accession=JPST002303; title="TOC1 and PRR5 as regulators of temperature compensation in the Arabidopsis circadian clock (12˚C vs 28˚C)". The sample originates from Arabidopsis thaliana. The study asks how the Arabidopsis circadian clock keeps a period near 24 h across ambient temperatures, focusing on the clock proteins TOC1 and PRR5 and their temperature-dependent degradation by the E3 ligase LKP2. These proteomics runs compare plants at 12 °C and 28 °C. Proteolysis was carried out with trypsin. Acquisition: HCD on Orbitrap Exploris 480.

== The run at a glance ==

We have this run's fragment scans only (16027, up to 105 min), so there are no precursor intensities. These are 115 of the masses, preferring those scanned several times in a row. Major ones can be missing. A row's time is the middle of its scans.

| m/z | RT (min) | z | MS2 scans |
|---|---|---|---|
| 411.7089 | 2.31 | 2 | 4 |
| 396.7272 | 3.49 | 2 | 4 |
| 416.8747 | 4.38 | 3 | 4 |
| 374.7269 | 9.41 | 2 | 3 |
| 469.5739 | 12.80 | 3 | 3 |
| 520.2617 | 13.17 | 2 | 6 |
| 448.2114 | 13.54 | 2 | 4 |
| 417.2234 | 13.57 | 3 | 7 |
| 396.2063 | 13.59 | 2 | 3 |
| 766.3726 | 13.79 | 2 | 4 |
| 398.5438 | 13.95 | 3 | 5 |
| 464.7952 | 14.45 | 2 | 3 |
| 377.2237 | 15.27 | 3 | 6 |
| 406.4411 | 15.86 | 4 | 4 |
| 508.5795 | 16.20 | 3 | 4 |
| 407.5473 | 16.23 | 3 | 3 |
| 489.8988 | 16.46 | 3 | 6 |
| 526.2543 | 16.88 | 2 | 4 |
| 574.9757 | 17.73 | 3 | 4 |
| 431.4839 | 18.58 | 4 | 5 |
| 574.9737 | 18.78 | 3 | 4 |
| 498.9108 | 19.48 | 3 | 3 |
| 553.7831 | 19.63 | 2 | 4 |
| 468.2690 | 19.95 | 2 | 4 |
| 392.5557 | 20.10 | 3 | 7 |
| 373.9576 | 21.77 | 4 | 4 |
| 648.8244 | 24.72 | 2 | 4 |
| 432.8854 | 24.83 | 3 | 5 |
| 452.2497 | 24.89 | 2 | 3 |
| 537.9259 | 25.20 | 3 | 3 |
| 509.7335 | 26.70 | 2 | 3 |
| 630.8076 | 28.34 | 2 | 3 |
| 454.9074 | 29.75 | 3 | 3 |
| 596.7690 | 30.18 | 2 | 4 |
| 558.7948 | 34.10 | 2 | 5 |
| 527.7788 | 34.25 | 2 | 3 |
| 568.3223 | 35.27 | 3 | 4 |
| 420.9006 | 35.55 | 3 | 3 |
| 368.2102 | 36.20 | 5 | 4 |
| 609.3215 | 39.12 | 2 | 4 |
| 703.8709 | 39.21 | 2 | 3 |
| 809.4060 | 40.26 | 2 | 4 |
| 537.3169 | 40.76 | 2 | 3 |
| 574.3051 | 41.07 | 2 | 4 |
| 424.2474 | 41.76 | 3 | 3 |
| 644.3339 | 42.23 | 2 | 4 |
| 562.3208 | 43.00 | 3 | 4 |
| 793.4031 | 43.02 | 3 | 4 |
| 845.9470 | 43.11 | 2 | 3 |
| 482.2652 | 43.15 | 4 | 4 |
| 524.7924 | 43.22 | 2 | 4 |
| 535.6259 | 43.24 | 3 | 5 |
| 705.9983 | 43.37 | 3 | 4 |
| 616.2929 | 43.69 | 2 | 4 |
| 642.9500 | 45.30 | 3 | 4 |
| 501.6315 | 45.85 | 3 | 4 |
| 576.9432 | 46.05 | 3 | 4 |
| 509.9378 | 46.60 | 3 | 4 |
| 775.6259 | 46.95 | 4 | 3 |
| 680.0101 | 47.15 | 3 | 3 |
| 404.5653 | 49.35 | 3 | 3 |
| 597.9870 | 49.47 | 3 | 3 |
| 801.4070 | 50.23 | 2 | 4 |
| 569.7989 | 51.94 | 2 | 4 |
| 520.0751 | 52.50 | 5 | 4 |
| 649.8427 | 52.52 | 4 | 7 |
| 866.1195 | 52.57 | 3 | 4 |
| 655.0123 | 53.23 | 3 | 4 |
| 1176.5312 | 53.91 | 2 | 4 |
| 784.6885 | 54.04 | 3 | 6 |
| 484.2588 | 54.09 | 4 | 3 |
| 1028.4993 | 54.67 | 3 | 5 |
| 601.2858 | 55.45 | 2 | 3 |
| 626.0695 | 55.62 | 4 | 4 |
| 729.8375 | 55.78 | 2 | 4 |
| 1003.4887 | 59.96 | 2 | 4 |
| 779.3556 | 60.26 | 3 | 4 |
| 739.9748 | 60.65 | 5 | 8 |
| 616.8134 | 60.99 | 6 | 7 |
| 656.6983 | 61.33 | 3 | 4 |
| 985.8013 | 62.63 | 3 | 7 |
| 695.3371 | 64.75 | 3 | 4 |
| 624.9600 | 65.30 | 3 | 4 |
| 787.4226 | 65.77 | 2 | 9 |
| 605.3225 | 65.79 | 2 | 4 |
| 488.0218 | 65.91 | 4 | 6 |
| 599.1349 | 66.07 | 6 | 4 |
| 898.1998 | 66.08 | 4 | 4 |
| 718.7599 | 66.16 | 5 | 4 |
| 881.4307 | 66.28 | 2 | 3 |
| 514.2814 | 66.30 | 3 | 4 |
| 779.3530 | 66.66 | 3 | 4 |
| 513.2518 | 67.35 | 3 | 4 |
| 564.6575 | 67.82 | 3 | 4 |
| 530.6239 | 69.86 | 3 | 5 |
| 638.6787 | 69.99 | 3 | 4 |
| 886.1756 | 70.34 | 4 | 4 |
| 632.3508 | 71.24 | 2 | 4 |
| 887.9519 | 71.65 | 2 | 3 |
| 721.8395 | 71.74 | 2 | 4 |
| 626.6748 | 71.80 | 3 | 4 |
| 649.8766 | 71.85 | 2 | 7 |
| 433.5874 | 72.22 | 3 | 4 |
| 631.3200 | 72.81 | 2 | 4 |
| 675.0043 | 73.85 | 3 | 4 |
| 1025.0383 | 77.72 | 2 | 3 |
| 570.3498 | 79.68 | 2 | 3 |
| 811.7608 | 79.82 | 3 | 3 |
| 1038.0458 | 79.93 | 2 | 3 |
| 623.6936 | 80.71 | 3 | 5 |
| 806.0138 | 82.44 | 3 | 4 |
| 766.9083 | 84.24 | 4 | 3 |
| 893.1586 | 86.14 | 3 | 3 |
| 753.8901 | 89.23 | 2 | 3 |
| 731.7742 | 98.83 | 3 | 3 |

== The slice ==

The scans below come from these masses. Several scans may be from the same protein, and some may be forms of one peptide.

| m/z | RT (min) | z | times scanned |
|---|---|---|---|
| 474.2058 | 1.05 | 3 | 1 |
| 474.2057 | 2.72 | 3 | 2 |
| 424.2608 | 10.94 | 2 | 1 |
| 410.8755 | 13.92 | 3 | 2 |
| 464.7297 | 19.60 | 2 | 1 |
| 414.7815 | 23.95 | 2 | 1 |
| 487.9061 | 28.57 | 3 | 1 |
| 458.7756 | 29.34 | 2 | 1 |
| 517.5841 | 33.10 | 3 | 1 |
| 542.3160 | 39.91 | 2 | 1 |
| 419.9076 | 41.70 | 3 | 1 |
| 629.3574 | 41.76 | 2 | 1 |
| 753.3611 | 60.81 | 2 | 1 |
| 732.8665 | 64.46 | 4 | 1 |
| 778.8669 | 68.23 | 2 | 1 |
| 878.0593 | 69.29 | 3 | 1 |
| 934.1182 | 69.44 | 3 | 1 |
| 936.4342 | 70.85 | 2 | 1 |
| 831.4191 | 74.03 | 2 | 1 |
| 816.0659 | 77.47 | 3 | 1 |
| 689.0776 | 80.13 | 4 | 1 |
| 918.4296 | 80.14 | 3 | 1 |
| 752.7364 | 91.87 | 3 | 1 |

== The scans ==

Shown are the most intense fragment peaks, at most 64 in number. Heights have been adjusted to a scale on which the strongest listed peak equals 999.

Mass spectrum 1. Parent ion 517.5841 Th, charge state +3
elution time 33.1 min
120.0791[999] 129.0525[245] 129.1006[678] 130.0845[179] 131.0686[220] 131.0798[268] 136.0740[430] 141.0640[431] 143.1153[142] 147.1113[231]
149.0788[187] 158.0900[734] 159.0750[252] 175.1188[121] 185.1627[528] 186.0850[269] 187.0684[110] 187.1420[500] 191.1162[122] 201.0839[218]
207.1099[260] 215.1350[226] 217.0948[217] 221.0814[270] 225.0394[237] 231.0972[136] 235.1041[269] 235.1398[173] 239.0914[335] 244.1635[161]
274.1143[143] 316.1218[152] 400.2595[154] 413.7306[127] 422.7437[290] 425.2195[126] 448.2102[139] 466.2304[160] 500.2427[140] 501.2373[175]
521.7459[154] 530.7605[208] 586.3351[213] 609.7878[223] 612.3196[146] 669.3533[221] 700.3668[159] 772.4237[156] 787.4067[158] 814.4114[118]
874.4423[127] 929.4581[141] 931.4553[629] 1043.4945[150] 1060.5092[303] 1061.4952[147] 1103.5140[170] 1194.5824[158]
ID: NAFSAEGSSNWRPK
Estimated probability: 99%
Assigned peaks:
| m/z | ion |
|---|---|
| 120.0791 | imm F |
| 129.1006 | y1-H2O |
| 130.0845 | y1-NH3 |
| 147.1113 | y1 |
| 158.0900 | a2 |
| 186.0850 | b2 |
| 244.1635 | y2 |
| 316.1218 | b3-NH3 |
| 400.2595 | y3 |
| 466.2304 | y8++ |
| 521.7459 | y9-H2O++ |
| 530.7605 | y9++ |
| 586.3351 | y4 |
| 609.7878 | y11++ |
| 700.3668 | y5 |
| 787.4067 | y6 |
| 874.4423 | y7 |
| 931.4553 | y8 |
| 1043.4945 | y9-NH3 |
| 1060.5092 | y9 |

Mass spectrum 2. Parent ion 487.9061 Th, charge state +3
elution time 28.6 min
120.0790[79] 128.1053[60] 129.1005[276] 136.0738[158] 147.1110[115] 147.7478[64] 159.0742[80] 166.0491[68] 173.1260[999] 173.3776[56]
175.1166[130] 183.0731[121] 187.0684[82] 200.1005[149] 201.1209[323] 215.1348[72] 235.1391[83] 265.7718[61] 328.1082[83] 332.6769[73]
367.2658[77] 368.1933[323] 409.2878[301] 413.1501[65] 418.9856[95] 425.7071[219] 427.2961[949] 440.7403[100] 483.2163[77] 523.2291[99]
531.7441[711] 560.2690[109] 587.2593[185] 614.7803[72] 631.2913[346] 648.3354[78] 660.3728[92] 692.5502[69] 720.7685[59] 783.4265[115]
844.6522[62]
ID: SIAQPDDAGERFR
Estimated probability: 99%
Assigned peaks:
| m/z | ion |
|---|---|
| 120.0790 | imm F |
| 159.0742 | DA-CO internal |
| 173.1260 | a2 |
| 175.1166 | y1 |
| 187.0684 | DA internal |
| 200.1005 | AQ internal |
| 201.1209 | b2 |
| 328.1082 | PDD internal |
| 332.6769 | y5++ |
| 368.1933 | y6++ |
| 425.7071 | y7++ |
| 483.2163 | y8++ |
| 523.2291 | y9-NH3++ |
| 531.7441 | y9++ |
| 587.2593 | y10-NH3++ |
| 631.2913 | y11++ |

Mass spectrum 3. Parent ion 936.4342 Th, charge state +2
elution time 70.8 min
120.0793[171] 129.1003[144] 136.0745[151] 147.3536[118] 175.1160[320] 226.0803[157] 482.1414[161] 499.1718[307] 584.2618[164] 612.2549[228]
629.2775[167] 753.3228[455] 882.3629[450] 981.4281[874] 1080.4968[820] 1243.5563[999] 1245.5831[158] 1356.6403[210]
ID: SAENNLYVVEGMQFDR
Estimated probability: 90%
Assigned peaks:
| m/z | ion |
|---|---|
| 120.0793 | imm F |
| 136.0745 | imm Y |
| 175.1160 | y1 |
| 499.1718 | b5-NH3 |
| 612.2549 | b6-NH3 |
| 629.2775 | b6 |
| 753.3228 | y6 |
| 882.3629 | y7 |
| 981.4281 | y8 |
| 1080.4968 | y9 |
| 1243.5563 | y10 |
| 1356.6403 | y11 |

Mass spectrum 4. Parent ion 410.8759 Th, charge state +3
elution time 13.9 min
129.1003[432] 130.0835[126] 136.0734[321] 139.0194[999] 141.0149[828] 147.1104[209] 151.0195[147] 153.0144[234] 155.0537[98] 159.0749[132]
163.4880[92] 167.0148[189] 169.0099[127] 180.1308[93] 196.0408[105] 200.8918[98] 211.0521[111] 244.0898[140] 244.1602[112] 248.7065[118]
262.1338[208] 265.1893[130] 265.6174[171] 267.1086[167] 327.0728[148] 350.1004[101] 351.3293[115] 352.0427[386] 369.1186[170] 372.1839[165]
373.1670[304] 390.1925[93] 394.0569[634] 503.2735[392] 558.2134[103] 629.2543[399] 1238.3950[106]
ID: unidentified

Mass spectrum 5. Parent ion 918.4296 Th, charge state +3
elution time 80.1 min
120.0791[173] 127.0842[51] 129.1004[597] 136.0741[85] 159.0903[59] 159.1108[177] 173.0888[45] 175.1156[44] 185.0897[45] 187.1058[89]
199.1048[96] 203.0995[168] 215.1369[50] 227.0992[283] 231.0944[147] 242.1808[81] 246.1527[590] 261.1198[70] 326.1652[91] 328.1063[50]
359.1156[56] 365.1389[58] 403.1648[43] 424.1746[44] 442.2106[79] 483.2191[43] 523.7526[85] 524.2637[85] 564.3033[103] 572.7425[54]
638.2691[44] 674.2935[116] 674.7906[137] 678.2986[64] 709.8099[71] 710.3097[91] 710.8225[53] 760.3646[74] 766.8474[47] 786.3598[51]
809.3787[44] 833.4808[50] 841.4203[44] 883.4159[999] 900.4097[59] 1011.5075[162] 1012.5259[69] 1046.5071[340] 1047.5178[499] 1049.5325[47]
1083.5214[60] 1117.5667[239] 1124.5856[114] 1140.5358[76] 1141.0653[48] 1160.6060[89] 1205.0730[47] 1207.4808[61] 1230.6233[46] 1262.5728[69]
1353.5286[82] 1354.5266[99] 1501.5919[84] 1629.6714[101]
ID: TEDQDAFERDFFQLKPYYVDAR
Estimated probability: 90%
Assigned peaks:
| m/z | ion |
|---|---|
| 120.0791 | imm F |
| 136.0741 | imm Y |
| 175.1156 | y1 |
| 203.0995 | a2 |
| 231.0944 | b2 |
| 242.1808 | LK internal |
| 246.1527 | y2 |
| 261.1198 | PY internal |
| 328.1063 | b3-H2O |
| 359.1156 | DQD internal |
| 442.2106 | y7++ |
| 638.2691 | PYYVD internal |
| 786.3598 | y6 |
| 883.4159 | y7 |
| 1011.5075 | y8 |
| 1047.5178 | y16++ |
| 1124.5856 | y9 |
| 1140.5358 | y18++ |
| 1207.4808 | b10 |
| 1354.5266 | b11 |
| 1501.5919 | b12 |
| 1629.6714 | b13 |

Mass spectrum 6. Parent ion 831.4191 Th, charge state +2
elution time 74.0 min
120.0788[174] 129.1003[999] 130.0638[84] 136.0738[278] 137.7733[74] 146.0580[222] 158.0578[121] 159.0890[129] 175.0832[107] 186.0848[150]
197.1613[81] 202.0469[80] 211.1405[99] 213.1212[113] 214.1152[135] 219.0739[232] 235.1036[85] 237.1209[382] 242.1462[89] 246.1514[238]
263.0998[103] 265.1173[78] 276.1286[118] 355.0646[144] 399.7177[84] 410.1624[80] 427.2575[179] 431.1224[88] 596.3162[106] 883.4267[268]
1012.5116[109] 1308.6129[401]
ID: DFFQLKPYYVDAR
Estimated probability: 90%
Assigned peaks:
| m/z | ion |
|---|---|
| 120.0788 | imm F |
| 136.0738 | imm Y |
| 235.1036 | a2 |
| 246.1514 | y2 |
| 263.0998 | b2 |
| 883.4267 | y7 |

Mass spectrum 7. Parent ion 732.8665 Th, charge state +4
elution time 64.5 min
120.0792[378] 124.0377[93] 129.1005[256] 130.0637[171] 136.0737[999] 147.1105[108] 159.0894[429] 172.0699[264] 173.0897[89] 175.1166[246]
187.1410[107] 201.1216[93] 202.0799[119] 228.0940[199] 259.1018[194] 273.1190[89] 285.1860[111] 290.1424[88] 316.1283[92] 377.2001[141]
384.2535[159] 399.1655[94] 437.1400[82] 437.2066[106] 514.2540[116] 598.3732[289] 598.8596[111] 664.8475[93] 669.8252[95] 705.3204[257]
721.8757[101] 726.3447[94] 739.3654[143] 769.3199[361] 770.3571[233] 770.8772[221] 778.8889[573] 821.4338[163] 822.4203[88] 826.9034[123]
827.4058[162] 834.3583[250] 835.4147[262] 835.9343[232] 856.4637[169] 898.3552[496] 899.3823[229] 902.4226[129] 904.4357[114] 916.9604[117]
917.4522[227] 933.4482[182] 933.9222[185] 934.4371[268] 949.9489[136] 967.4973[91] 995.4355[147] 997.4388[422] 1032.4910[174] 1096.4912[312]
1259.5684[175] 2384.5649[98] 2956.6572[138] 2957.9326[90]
ID: KGVVTLEEGKSAENNLYVVEGM[Oxidation]QFDR
Estimated probability: 99%
Assigned peaks:
| m/z | ion |
|---|---|
| 120.0792 | imm F |
| 136.0737 | imm Y |
| 175.1166 | y1 |
| 273.1190 | y2-NH3 |
| 285.1860 | b3 |
| 290.1424 | y2 |
| 384.2535 | b4 |
| 437.2066 | y3 |
| 598.3732 | b6 |
| 664.8475 | b13++ |
| 705.3204 | y6-CH4SO |
| 721.8757 | b14++ |
| 769.3199 | y6 |
| 778.8889 | b15++ |
| 826.9034 | b16-NH3++ |
| 827.4058 | b16-NH3++ M+1 |
| 834.3583 | y7-CH4SO |
| 856.4637 | b8 |
| 898.3552 | y7 |
| 916.9604 | b17++ |
| 997.4388 | y8 |
| 1032.4910 | y9-CH4SO |
| 1096.4912 | y9 |
| 1259.5684 | y10 |

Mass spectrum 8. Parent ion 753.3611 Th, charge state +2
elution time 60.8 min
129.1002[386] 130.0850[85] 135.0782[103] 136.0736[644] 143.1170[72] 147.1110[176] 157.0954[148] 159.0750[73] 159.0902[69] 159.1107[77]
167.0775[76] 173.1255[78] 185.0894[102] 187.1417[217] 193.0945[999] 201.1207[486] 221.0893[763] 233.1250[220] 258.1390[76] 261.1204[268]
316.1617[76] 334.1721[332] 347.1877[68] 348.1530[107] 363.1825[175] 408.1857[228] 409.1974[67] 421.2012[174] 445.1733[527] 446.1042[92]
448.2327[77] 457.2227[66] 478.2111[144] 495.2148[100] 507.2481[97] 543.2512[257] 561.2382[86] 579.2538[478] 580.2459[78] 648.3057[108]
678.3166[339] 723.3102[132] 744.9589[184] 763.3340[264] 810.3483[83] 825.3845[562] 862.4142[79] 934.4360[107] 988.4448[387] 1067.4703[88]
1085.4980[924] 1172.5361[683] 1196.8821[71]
ID: GYISPYFVTDSEK
Estimated probability: 99%
Assigned peaks:
| m/z | ion |
|---|---|
| 129.1002 | y1-H2O |
| 130.0850 | y1-NH3 |
| 136.0736 | imm Y |
| 147.1110 | y1 |
| 157.0954 | SP-CO internal |
| 167.0775 | SP-H2O internal |
| 173.1255 | IS-CO internal |
| 185.0894 | SP internal |
| 193.0945 | a2 |
| 201.1207 | IS internal |
| 221.0893 | b2 |
| 233.1250 | PY-CO internal |
| 258.1390 | y2-H2O |
| 261.1204 | PY internal |
| 316.1617 | b3-H2O |
| 334.1721 | b3 |
| 348.1530 | SPY internal |
| 363.1825 | y3 |
| 408.1857 | PYF internal |
| 421.2012 | b4 |
| 478.2111 | y4 |
| 495.2148 | SPYF internal |
| 543.2512 | y9++ |
| 561.2382 | y5-H2O |
| 579.2538 | y5 |
| 678.3166 | y6 |
| 825.3845 | y7 |
| 988.4448 | y8 |
| 1085.4980 | y9 |
| 1172.5361 | y10 |

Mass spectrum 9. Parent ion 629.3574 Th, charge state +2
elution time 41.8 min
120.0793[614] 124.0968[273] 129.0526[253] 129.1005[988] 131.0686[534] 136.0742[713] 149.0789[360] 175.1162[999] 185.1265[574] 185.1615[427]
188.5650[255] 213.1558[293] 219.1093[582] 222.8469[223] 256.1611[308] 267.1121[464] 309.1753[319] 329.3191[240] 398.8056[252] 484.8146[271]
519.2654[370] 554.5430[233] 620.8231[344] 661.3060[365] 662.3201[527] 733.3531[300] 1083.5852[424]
ID: IAALRAPGFGER
Estimated probability: 90%
Assigned peaks:
| m/z | ion |
|---|---|
| 120.0793 | imm F |
| 175.1162 | y1 |
| 185.1265 | b2 |
| 256.1611 | b3 |
| 662.3201 | y6 |
| 733.3531 | y7 |
| 1083.5852 | b11 |

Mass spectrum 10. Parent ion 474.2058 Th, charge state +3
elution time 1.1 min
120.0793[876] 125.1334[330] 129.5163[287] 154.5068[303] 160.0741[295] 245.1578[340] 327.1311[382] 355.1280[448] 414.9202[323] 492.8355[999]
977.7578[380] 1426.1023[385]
ID: YYSDDWATNASK
Estimated probability: 60%
Alternatives: none of these (prob. 40%)
Assigned peaks:
| m/z | ion |
|---|---|
| 327.1311 | b2 |

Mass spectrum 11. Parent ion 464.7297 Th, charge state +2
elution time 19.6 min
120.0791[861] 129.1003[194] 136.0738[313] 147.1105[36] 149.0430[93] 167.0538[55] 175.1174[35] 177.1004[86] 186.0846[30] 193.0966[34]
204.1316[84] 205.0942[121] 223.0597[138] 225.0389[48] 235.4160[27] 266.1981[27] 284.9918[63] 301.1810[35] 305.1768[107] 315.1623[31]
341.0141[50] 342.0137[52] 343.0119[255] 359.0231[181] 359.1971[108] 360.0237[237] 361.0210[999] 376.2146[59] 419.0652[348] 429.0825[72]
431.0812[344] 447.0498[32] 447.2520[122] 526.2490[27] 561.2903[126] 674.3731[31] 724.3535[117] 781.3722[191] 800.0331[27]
ID: FGYNAATGK
Estimated probability: 99%
Assigned peaks:
| m/z | ion |
|---|---|
| 120.0791 | imm F |
| 129.1003 | y1-H2O |
| 136.0738 | imm Y |
| 147.1105 | y1 |
| 177.1004 | a2 |
| 186.0846 | NA internal |
| 204.1316 | y2 |
| 205.0942 | b2 |
| 305.1768 | y3 |
| 376.2146 | y4 |
| 447.2520 | y5 |
| 561.2903 | y6 |
| 724.3535 | y7 |
| 781.3722 | y8 |

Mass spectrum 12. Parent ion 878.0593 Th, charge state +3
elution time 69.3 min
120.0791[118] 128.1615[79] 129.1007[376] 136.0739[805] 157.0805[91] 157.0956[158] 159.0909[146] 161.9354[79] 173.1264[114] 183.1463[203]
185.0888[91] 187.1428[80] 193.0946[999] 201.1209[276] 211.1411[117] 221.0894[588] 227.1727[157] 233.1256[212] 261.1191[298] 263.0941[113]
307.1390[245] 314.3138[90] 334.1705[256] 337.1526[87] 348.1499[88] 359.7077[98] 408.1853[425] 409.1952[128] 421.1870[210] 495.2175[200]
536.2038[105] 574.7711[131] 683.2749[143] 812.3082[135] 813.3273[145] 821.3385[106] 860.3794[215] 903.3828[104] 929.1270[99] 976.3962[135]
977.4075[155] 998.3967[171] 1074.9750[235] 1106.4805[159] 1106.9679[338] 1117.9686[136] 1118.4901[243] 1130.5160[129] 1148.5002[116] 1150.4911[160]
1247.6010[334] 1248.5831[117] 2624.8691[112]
ID: GYISPYFVTDSEKM[Oxidation]SVEFDNC[Carbamidomethyl]K
Estimated probability: 90%
Assigned peaks:
| m/z | ion |
|---|---|
| 120.0791 | imm F |
| 129.1007 | y1-H2O |
| 136.0739 | imm Y |
| 193.0946 | a2 |
| 221.0894 | b2 |
| 307.1390 | y2 |
| 334.1705 | b3 |
| 348.1499 | SPY internal |
| 408.1853 | PYF internal |
| 421.1870 | y3 |
| 495.2175 | SPYF internal |
| 536.2038 | y4 |
| 683.2749 | y5 |
| 812.3082 | y6 |
| 976.3962 | y16++ |
| 998.3967 | y8 |
| 1106.4805 | b19++ |

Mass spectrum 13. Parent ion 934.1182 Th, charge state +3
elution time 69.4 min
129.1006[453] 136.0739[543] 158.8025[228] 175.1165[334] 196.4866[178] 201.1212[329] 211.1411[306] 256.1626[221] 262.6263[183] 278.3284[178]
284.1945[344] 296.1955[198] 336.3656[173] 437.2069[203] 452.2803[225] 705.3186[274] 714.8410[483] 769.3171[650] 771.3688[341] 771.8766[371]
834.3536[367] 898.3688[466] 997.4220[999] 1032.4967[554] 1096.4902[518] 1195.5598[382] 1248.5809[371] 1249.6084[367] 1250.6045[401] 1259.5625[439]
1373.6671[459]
Relative to scan 7, this peptide measures about 128.10 Da lighter. Shared peaks include that scan's y1, y3, y6, y7, y8, y9 and y10. Shifted by that mass, divided by the ion's charge: that scan's b15++ to 714.8410 (b14++ here).
ID: GVVTLEEGKSAENNLYVVEGM[Oxidation]QFDR
Estimated probability: 90%
Assigned peaks:
| m/z | ion |
|---|---|
| 129.1006 | a2 |
| 136.0739 | imm Y |
| 175.1165 | y1 |
| 201.1212 | VT internal |
| 256.1626 | b3 |
| 437.2069 | y3 |
| 452.2803 | b5-H2O |
| 705.3186 | y6-CH4SO |
| 714.8410 | b14++ |
| 769.3171 | y6 |
| 898.3688 | y7 |
| 997.4220 | y8 |
| 1032.4967 | y9-CH4SO |
| 1096.4902 | y9 |
| 1195.5598 | y10-CH4SO |
| 1259.5625 | y10 |

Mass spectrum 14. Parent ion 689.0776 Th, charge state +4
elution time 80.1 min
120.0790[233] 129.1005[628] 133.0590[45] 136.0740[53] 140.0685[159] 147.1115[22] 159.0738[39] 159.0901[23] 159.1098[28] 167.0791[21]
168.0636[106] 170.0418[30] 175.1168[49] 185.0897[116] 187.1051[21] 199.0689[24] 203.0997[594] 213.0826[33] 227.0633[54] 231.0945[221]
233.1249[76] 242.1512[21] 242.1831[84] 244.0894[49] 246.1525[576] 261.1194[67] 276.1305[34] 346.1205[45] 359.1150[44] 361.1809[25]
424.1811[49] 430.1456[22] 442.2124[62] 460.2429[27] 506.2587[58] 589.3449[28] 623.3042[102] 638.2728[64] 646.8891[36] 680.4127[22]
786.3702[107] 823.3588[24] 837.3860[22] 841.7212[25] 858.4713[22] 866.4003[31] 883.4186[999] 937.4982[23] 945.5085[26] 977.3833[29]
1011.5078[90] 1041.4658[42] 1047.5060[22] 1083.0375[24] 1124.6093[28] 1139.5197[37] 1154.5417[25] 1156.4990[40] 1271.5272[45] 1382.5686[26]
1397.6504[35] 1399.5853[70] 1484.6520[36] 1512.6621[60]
The same neutral mass as scan 5, at another charge and at about the same time. Shared peaks include scan 5's y1, y2, y6, y7, y7++, y8, y9 and y16++.
ID: TEDQDAFERDFFQLKPYYVDAR
Estimated probability: 99%
Assigned peaks:
| m/z | ion |
|---|---|
| 120.0790 | imm F |
| 136.0740 | imm Y |
| 175.1168 | y1 |
| 203.0997 | a2 |
| 213.0826 | b2-H2O |
| 231.0945 | b2 |
| 233.1249 | PY-CO internal |
| 242.1831 | LK internal |
| 244.0894 | DQ internal |
| 246.1525 | y2 |
| 261.1194 | PY internal |
| 276.1305 | FQ internal |
| 346.1205 | b3 |
| 359.1150 | DQD internal |
| 361.1809 | y3 |
| 424.1811 | PYY internal |
| 442.2124 | y7++ |
| 460.2429 | y4 |
| 506.2587 | y8++ |
| 623.3042 | y5 |
| 638.2728 | PYYVD internal |
| 786.3702 | y6 |
| 841.7212 | y20+++ |
| 866.4003 | y7-NH3 |
| 883.4186 | y7 |
| 1011.5078 | y8 |
| 1047.5060 | y16++ |
| 1083.0375 | y17++ |
| 1124.6093 | y9 |

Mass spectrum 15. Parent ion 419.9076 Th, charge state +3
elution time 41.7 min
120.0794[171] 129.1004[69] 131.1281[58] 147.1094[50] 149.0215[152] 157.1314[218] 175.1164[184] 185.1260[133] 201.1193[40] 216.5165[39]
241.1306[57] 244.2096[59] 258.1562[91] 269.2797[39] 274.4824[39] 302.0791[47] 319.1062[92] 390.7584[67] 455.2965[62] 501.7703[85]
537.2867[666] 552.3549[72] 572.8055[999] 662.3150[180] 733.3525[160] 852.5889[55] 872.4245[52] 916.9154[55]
Same neutral mass as scan 9, at another charge and at about the same time. Shared peaks include that scan's b2, y1, y6 and y7.
ID: IAALRAPGFGER
Estimated probability: 99%
Assigned peaks:
| m/z | ion |
|---|---|
| 120.0794 | imm F |
| 157.1314 | a2 |
| 175.1164 | y1 |
| 185.1260 | b2 |
| 501.7703 | y9++ |
| 537.2867 | y10++ |
| 572.8055 | y11++ |
| 662.3150 | y6 |
| 733.3525 | y7 |
| 872.4245 | y8-NH3 |

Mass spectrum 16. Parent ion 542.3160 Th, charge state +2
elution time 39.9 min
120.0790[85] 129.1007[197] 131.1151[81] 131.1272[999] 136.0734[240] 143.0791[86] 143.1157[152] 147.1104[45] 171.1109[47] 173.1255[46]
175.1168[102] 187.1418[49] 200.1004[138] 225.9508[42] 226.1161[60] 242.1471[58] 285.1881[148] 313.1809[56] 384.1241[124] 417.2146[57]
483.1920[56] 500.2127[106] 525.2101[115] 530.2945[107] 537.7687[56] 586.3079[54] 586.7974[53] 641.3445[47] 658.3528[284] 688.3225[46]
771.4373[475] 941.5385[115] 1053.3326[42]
ID: AAGILQLQNR
Estimated probability: 99%
Assigned peaks:
| m/z | ion |
|---|---|
| 143.0791 | b2 |
| 175.1168 | y1 |
| 200.1004 | b3 |
| 242.1471 | AGI internal |
| 285.1881 | a4 |
| 313.1809 | b4 |
| 417.2146 | y3 |
| 530.2945 | y4 |
| 658.3528 | y5 |
| 771.4373 | y6 |
| 941.5385 | y8 |

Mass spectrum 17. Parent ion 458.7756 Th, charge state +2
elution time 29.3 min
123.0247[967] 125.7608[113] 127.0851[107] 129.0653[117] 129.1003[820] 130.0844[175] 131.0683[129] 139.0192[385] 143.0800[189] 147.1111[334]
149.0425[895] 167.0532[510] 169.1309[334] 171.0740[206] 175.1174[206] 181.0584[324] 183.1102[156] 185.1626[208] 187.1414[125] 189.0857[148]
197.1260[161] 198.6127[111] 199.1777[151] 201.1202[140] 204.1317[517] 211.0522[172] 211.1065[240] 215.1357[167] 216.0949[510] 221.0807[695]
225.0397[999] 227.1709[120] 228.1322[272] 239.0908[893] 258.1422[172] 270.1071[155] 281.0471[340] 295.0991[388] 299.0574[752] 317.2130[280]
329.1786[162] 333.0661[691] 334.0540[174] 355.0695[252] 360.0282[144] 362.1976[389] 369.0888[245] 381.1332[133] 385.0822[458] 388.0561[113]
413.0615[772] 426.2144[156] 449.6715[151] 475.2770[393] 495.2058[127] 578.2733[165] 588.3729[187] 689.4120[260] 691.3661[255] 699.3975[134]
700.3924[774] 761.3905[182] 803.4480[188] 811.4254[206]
ID: LNTILSQK
Estimated probability: 90%
Assigned peaks:
| m/z | ion |
|---|---|
| 129.1003 | y1-H2O |
| 130.0844 | y1-NH3 |
| 147.1111 | y1 |
| 211.1065 | b2-NH3 |
| 228.1322 | b2 |
| 258.1422 | y2-NH3 |
| 329.1786 | b3 |
| 362.1976 | y3 |
| 689.4120 | y6 |
| 803.4480 | y7 |

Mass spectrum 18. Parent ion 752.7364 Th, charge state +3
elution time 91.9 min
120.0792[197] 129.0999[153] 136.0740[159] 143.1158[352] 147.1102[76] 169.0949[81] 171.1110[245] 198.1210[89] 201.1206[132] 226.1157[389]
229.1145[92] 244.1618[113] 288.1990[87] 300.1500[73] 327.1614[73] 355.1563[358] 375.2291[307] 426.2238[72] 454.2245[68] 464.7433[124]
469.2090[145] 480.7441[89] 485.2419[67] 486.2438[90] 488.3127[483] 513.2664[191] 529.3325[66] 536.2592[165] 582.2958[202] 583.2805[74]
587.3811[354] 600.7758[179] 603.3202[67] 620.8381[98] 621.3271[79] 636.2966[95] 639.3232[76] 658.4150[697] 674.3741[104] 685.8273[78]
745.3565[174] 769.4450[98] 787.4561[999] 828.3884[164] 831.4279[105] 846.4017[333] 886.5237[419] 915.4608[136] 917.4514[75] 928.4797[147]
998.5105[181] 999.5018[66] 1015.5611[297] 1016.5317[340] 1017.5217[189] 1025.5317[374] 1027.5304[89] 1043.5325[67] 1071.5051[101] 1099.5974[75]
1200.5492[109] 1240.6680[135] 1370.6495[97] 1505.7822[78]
ID: VAPAYHLYTPQEVEAVISRL
Estimated probability: 99%
Assigned peaks:
| m/z | ion |
|---|---|
| 136.0740 | imm Y |
| 143.1158 | a2 |
| 169.0949 | AP internal |
| 171.1110 | b2 |
| 198.1210 | PQ-CO internal |
| 201.1206 | IS internal |
| 226.1157 | PQ internal |
| 229.1145 | EV internal |
| 288.1990 | y2 |
| 300.1500 | VEA internal |
| 327.1614 | TPQ internal |
| 355.1563 | PQE internal |
| 375.2291 | y3 |
| 454.2245 | PQEV internal |
| 485.2419 | AYHL internal |
| 488.3127 | y4 |
| 582.2958 | PAYHL internal |
| 587.3811 | y5 |
| 620.8381 | y11++ |
| 639.3232 | b6 |
| 658.4150 | y6 |
| 685.8273 | b12++ |
| 745.3565 | PAYHLY internal |
| 769.4450 | y7-H2O |
| 787.4561 | y7 |
| 886.5237 | y8 |
| 915.4608 | b8 |
| 998.5105 | b9-H2O |
| 1015.5611 | y9 |
| 1043.5325 | y18++ |
| 1240.6680 | y11 |
| 1370.6495 | b12 |

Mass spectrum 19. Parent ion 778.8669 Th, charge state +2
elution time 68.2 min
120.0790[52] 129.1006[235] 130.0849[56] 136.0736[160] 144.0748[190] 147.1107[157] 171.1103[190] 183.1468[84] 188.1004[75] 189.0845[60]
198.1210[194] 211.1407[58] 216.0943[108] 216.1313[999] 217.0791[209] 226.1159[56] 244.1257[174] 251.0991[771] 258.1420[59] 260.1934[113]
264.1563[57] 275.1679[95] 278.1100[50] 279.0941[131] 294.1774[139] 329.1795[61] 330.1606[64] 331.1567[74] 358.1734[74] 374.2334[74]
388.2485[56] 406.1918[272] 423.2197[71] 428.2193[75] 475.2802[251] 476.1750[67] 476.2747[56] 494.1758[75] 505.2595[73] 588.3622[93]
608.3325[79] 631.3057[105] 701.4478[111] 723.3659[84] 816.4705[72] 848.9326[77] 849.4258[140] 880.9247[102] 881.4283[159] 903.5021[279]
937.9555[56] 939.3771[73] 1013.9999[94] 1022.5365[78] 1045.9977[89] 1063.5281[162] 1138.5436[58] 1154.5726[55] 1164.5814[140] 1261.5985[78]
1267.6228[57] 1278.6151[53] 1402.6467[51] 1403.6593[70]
ID: DYNTC[Carbamidomethyl]SDLLSQLK
Estimated probability: 99%
Assigned peaks:
| m/z | ion |
|---|---|
| 129.1006 | y1-H2O |
| 130.0849 | y1-NH3 |
| 136.0736 | imm Y |
| 147.1107 | y1 |
| 251.0991 | a2 |
| 260.1934 | y2 |
| 279.0941 | b2 |
| 329.1795 | LSQ internal |
| 388.2485 | y3 |
| 475.2802 | y4 |
| 476.1750 | b4-H2O |
| 494.1758 | b4 |
| 588.3622 | y5 |
| 631.3057 | y11-NH3++ |
| 701.4478 | y6 |
| 816.4705 | y7 |
| 903.5021 | y8 |
| 1063.5281 | y9 |
| 1164.5814 | y10 |
| 1261.5985 | y11-NH3 |
| 1278.6151 | y11 |

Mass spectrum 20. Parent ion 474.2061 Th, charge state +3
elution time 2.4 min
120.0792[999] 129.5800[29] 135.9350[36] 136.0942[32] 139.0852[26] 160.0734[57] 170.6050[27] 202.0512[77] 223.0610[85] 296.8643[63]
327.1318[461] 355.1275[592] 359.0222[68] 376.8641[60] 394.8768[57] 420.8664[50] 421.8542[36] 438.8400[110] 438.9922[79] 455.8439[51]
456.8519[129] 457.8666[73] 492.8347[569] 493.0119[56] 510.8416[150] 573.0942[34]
ID: YYSDDWATNASK
Estimated probability: 60%
Alternatives: none of these (prob. 40%)
Assigned peaks:
| m/z | ion |
|---|---|
| 327.1318 | b2 |

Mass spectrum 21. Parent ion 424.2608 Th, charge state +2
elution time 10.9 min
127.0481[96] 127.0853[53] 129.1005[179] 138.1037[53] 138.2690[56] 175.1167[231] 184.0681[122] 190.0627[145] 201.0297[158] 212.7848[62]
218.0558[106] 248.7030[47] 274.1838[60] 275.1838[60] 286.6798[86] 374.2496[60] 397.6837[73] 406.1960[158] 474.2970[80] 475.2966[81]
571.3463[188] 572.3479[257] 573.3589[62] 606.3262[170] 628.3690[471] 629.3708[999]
ID: none found

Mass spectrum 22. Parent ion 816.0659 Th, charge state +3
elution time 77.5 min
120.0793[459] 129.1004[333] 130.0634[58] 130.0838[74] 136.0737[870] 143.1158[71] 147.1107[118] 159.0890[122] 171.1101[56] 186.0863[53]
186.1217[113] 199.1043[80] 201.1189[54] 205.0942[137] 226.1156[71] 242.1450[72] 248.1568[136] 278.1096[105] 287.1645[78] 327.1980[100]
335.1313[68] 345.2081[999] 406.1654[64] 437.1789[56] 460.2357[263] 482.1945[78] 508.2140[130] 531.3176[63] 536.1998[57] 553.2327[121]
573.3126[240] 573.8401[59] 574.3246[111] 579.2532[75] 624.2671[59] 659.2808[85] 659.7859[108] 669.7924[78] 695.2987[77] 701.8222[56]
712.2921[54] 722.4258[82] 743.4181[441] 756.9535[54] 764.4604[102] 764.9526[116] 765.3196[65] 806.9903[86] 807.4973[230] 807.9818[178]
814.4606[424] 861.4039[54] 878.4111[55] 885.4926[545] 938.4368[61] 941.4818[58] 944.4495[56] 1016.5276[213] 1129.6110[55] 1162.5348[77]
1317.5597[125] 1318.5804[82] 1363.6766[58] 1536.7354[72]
ID: FGYNAATGKYEDLMAAGIIDPTK
Estimated probability: 99%
Assigned peaks:
| m/z | ion |
|---|---|
| 120.0793 | imm F |
| 129.1004 | y1-H2O |
| 130.0838 | y1-NH3 |
| 136.0737 | imm Y |
| 143.1158 | GI-CO internal |
| 147.1107 | y1 |
| 171.1101 | GI internal |
| 186.0863 | NA internal |
| 186.1217 | GK internal |
| 199.1043 | PT internal |
| 205.0942 | b2 |
| 242.1450 | AGI internal |
| 248.1568 | y2 |
| 278.1096 | YN internal |
| 287.1645 | y5++ |
| 327.1980 | y3-H2O |
| 335.1313 | GYN internal |
| 345.2081 | y3 |
| 406.1654 | GYNA internal |
| 460.2357 | y4 |
| 482.1945 | b4 |
| 536.1998 | b5-NH3 |
| 553.2327 | b5 |
| 573.3126 | y5 |
| 624.2671 | b6 |
| 659.2808 | b12++ |
| 659.7859 | b12++ M+1 |
| 743.4181 | y7 |
| 814.4606 | y8 |
| 885.4926 | y9 |
| 1016.5276 | y10 |
| 1129.6110 | y11 |
| 1317.5597 | b12 |
| 1536.7354 | y14 |

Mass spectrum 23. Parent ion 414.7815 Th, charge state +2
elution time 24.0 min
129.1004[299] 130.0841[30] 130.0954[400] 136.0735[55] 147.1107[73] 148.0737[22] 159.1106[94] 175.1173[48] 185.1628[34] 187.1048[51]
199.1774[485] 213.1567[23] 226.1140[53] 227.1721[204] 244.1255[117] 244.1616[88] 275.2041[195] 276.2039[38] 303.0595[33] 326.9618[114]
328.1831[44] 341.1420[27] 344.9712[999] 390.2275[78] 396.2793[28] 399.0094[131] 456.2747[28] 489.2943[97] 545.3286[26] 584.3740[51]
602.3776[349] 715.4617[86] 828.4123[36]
ID: LLLVDKK
Estimated probability: 95%
Assigned peaks:
| m/z | ion |
|---|---|
| 129.1004 | y1-H2O |
| 130.0841 | y1-NH3 |
| 147.1107 | y1 |
| 199.1774 | a2 |
| 227.1721 | b2 |
| 275.2041 | y2 |
| 328.1831 | LVD internal |
| 390.2275 | y3 |
| 456.2747 | LVDK internal |
| 489.2943 | y4 |
| 584.3740 | y5-H2O |
| 602.3776 | y5 |
| 715.4617 | y6 |

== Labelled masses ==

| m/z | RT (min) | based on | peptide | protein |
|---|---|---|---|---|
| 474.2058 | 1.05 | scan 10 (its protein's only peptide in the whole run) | YYSDDWATNASK (uncertain) | At4g08520, if the peptide is right (rests on one peptide) |
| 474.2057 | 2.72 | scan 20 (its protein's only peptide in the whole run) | YYSDDWATNASK (uncertain) | At4g08520, if the peptide is right (rests on one peptide) |
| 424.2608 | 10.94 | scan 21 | unknown | - |
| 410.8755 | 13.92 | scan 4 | unknown | - |
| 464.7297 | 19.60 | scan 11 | FGYNAATGK | CPN60B1 (or a close relative) |
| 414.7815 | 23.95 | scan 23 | LLLVDKK | CPN60B1 (or a close relative) |
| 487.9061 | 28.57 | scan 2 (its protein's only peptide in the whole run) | SIAQPDDAGERFR | ALB3 (rests on one peptide) |
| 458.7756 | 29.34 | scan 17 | LNTILSQK | KIN13B |
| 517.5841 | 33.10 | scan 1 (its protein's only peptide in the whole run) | NAFSAEGSSNWRPK | At1g02150 (rests on one peptide) |
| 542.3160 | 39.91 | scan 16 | AAGILQLQNR | KIN13B |
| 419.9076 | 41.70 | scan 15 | IAALRAPGFGER | CPN60B1 |
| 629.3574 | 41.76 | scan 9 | IAALRAPGFGER | CPN60B1 |
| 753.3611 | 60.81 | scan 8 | GYISPYFVTDSEK | CPN60B1 (or a close relative) |
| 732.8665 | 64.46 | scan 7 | KGVVTLEEGKSAENNLYVVEGM[Oxidation]QFDR | CPN60B1 (or a close relative) |
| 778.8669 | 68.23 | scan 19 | DYNTC[Carbamidomethyl]SDLLSQLK | RPN12A |
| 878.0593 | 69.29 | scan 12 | GYISPYFVTDSEKM[Oxidation]SVEFDNC[Carbamidomethyl]K | CPN60B1 |
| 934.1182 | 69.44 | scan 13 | GVVTLEEGKSAENNLYVVEGM[Oxidation]QFDR | CPN60B1 (or a close relative) |
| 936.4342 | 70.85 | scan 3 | SAENNLYVVEGMQFDR | CPN60B1 (or a close relative) |
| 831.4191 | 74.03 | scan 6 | DFFQLKPYYVDAR | RPN12A |
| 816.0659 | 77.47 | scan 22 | FGYNAATGKYEDLMAAGIIDPTK | CPN60B1 (or a close relative) |
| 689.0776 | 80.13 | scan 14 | TEDQDAFERDFFQLKPYYVDAR | RPN12A |
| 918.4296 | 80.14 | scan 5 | TEDQDAFERDFFQLKPYYVDAR | RPN12A |
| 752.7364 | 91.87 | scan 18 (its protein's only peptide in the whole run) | VAPAYHLYTPQEVEAVISRL | PAE2 (rests on one peptide) |

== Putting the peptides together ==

- Scans 3, 7, 8, 9, 11, 12, 13, 15, 22 and 23: 9 peptides of Chaperonin 60 subunit beta 1, chloroplastic (CPN60B1, P21240). These scans cover residues 226-280, 327-338 and 533-555 of its 600 residues. 7 of the peptides could also come from a close relative.
- Scans 5, 6, 14 and 19: 3 peptides of 26S proteasome non-ATPase regulatory subunit 8 homolog A (RPN12A, Q9SGW3). These scans cover residues 23-35 and 75-96 of its 267 residues.
- Scans 16 and 17: 2 peptides of Kinesin-like protein KIN-13B (KIN13B, Q940Y8). These scans cover residues 647-664 of its 684 residues.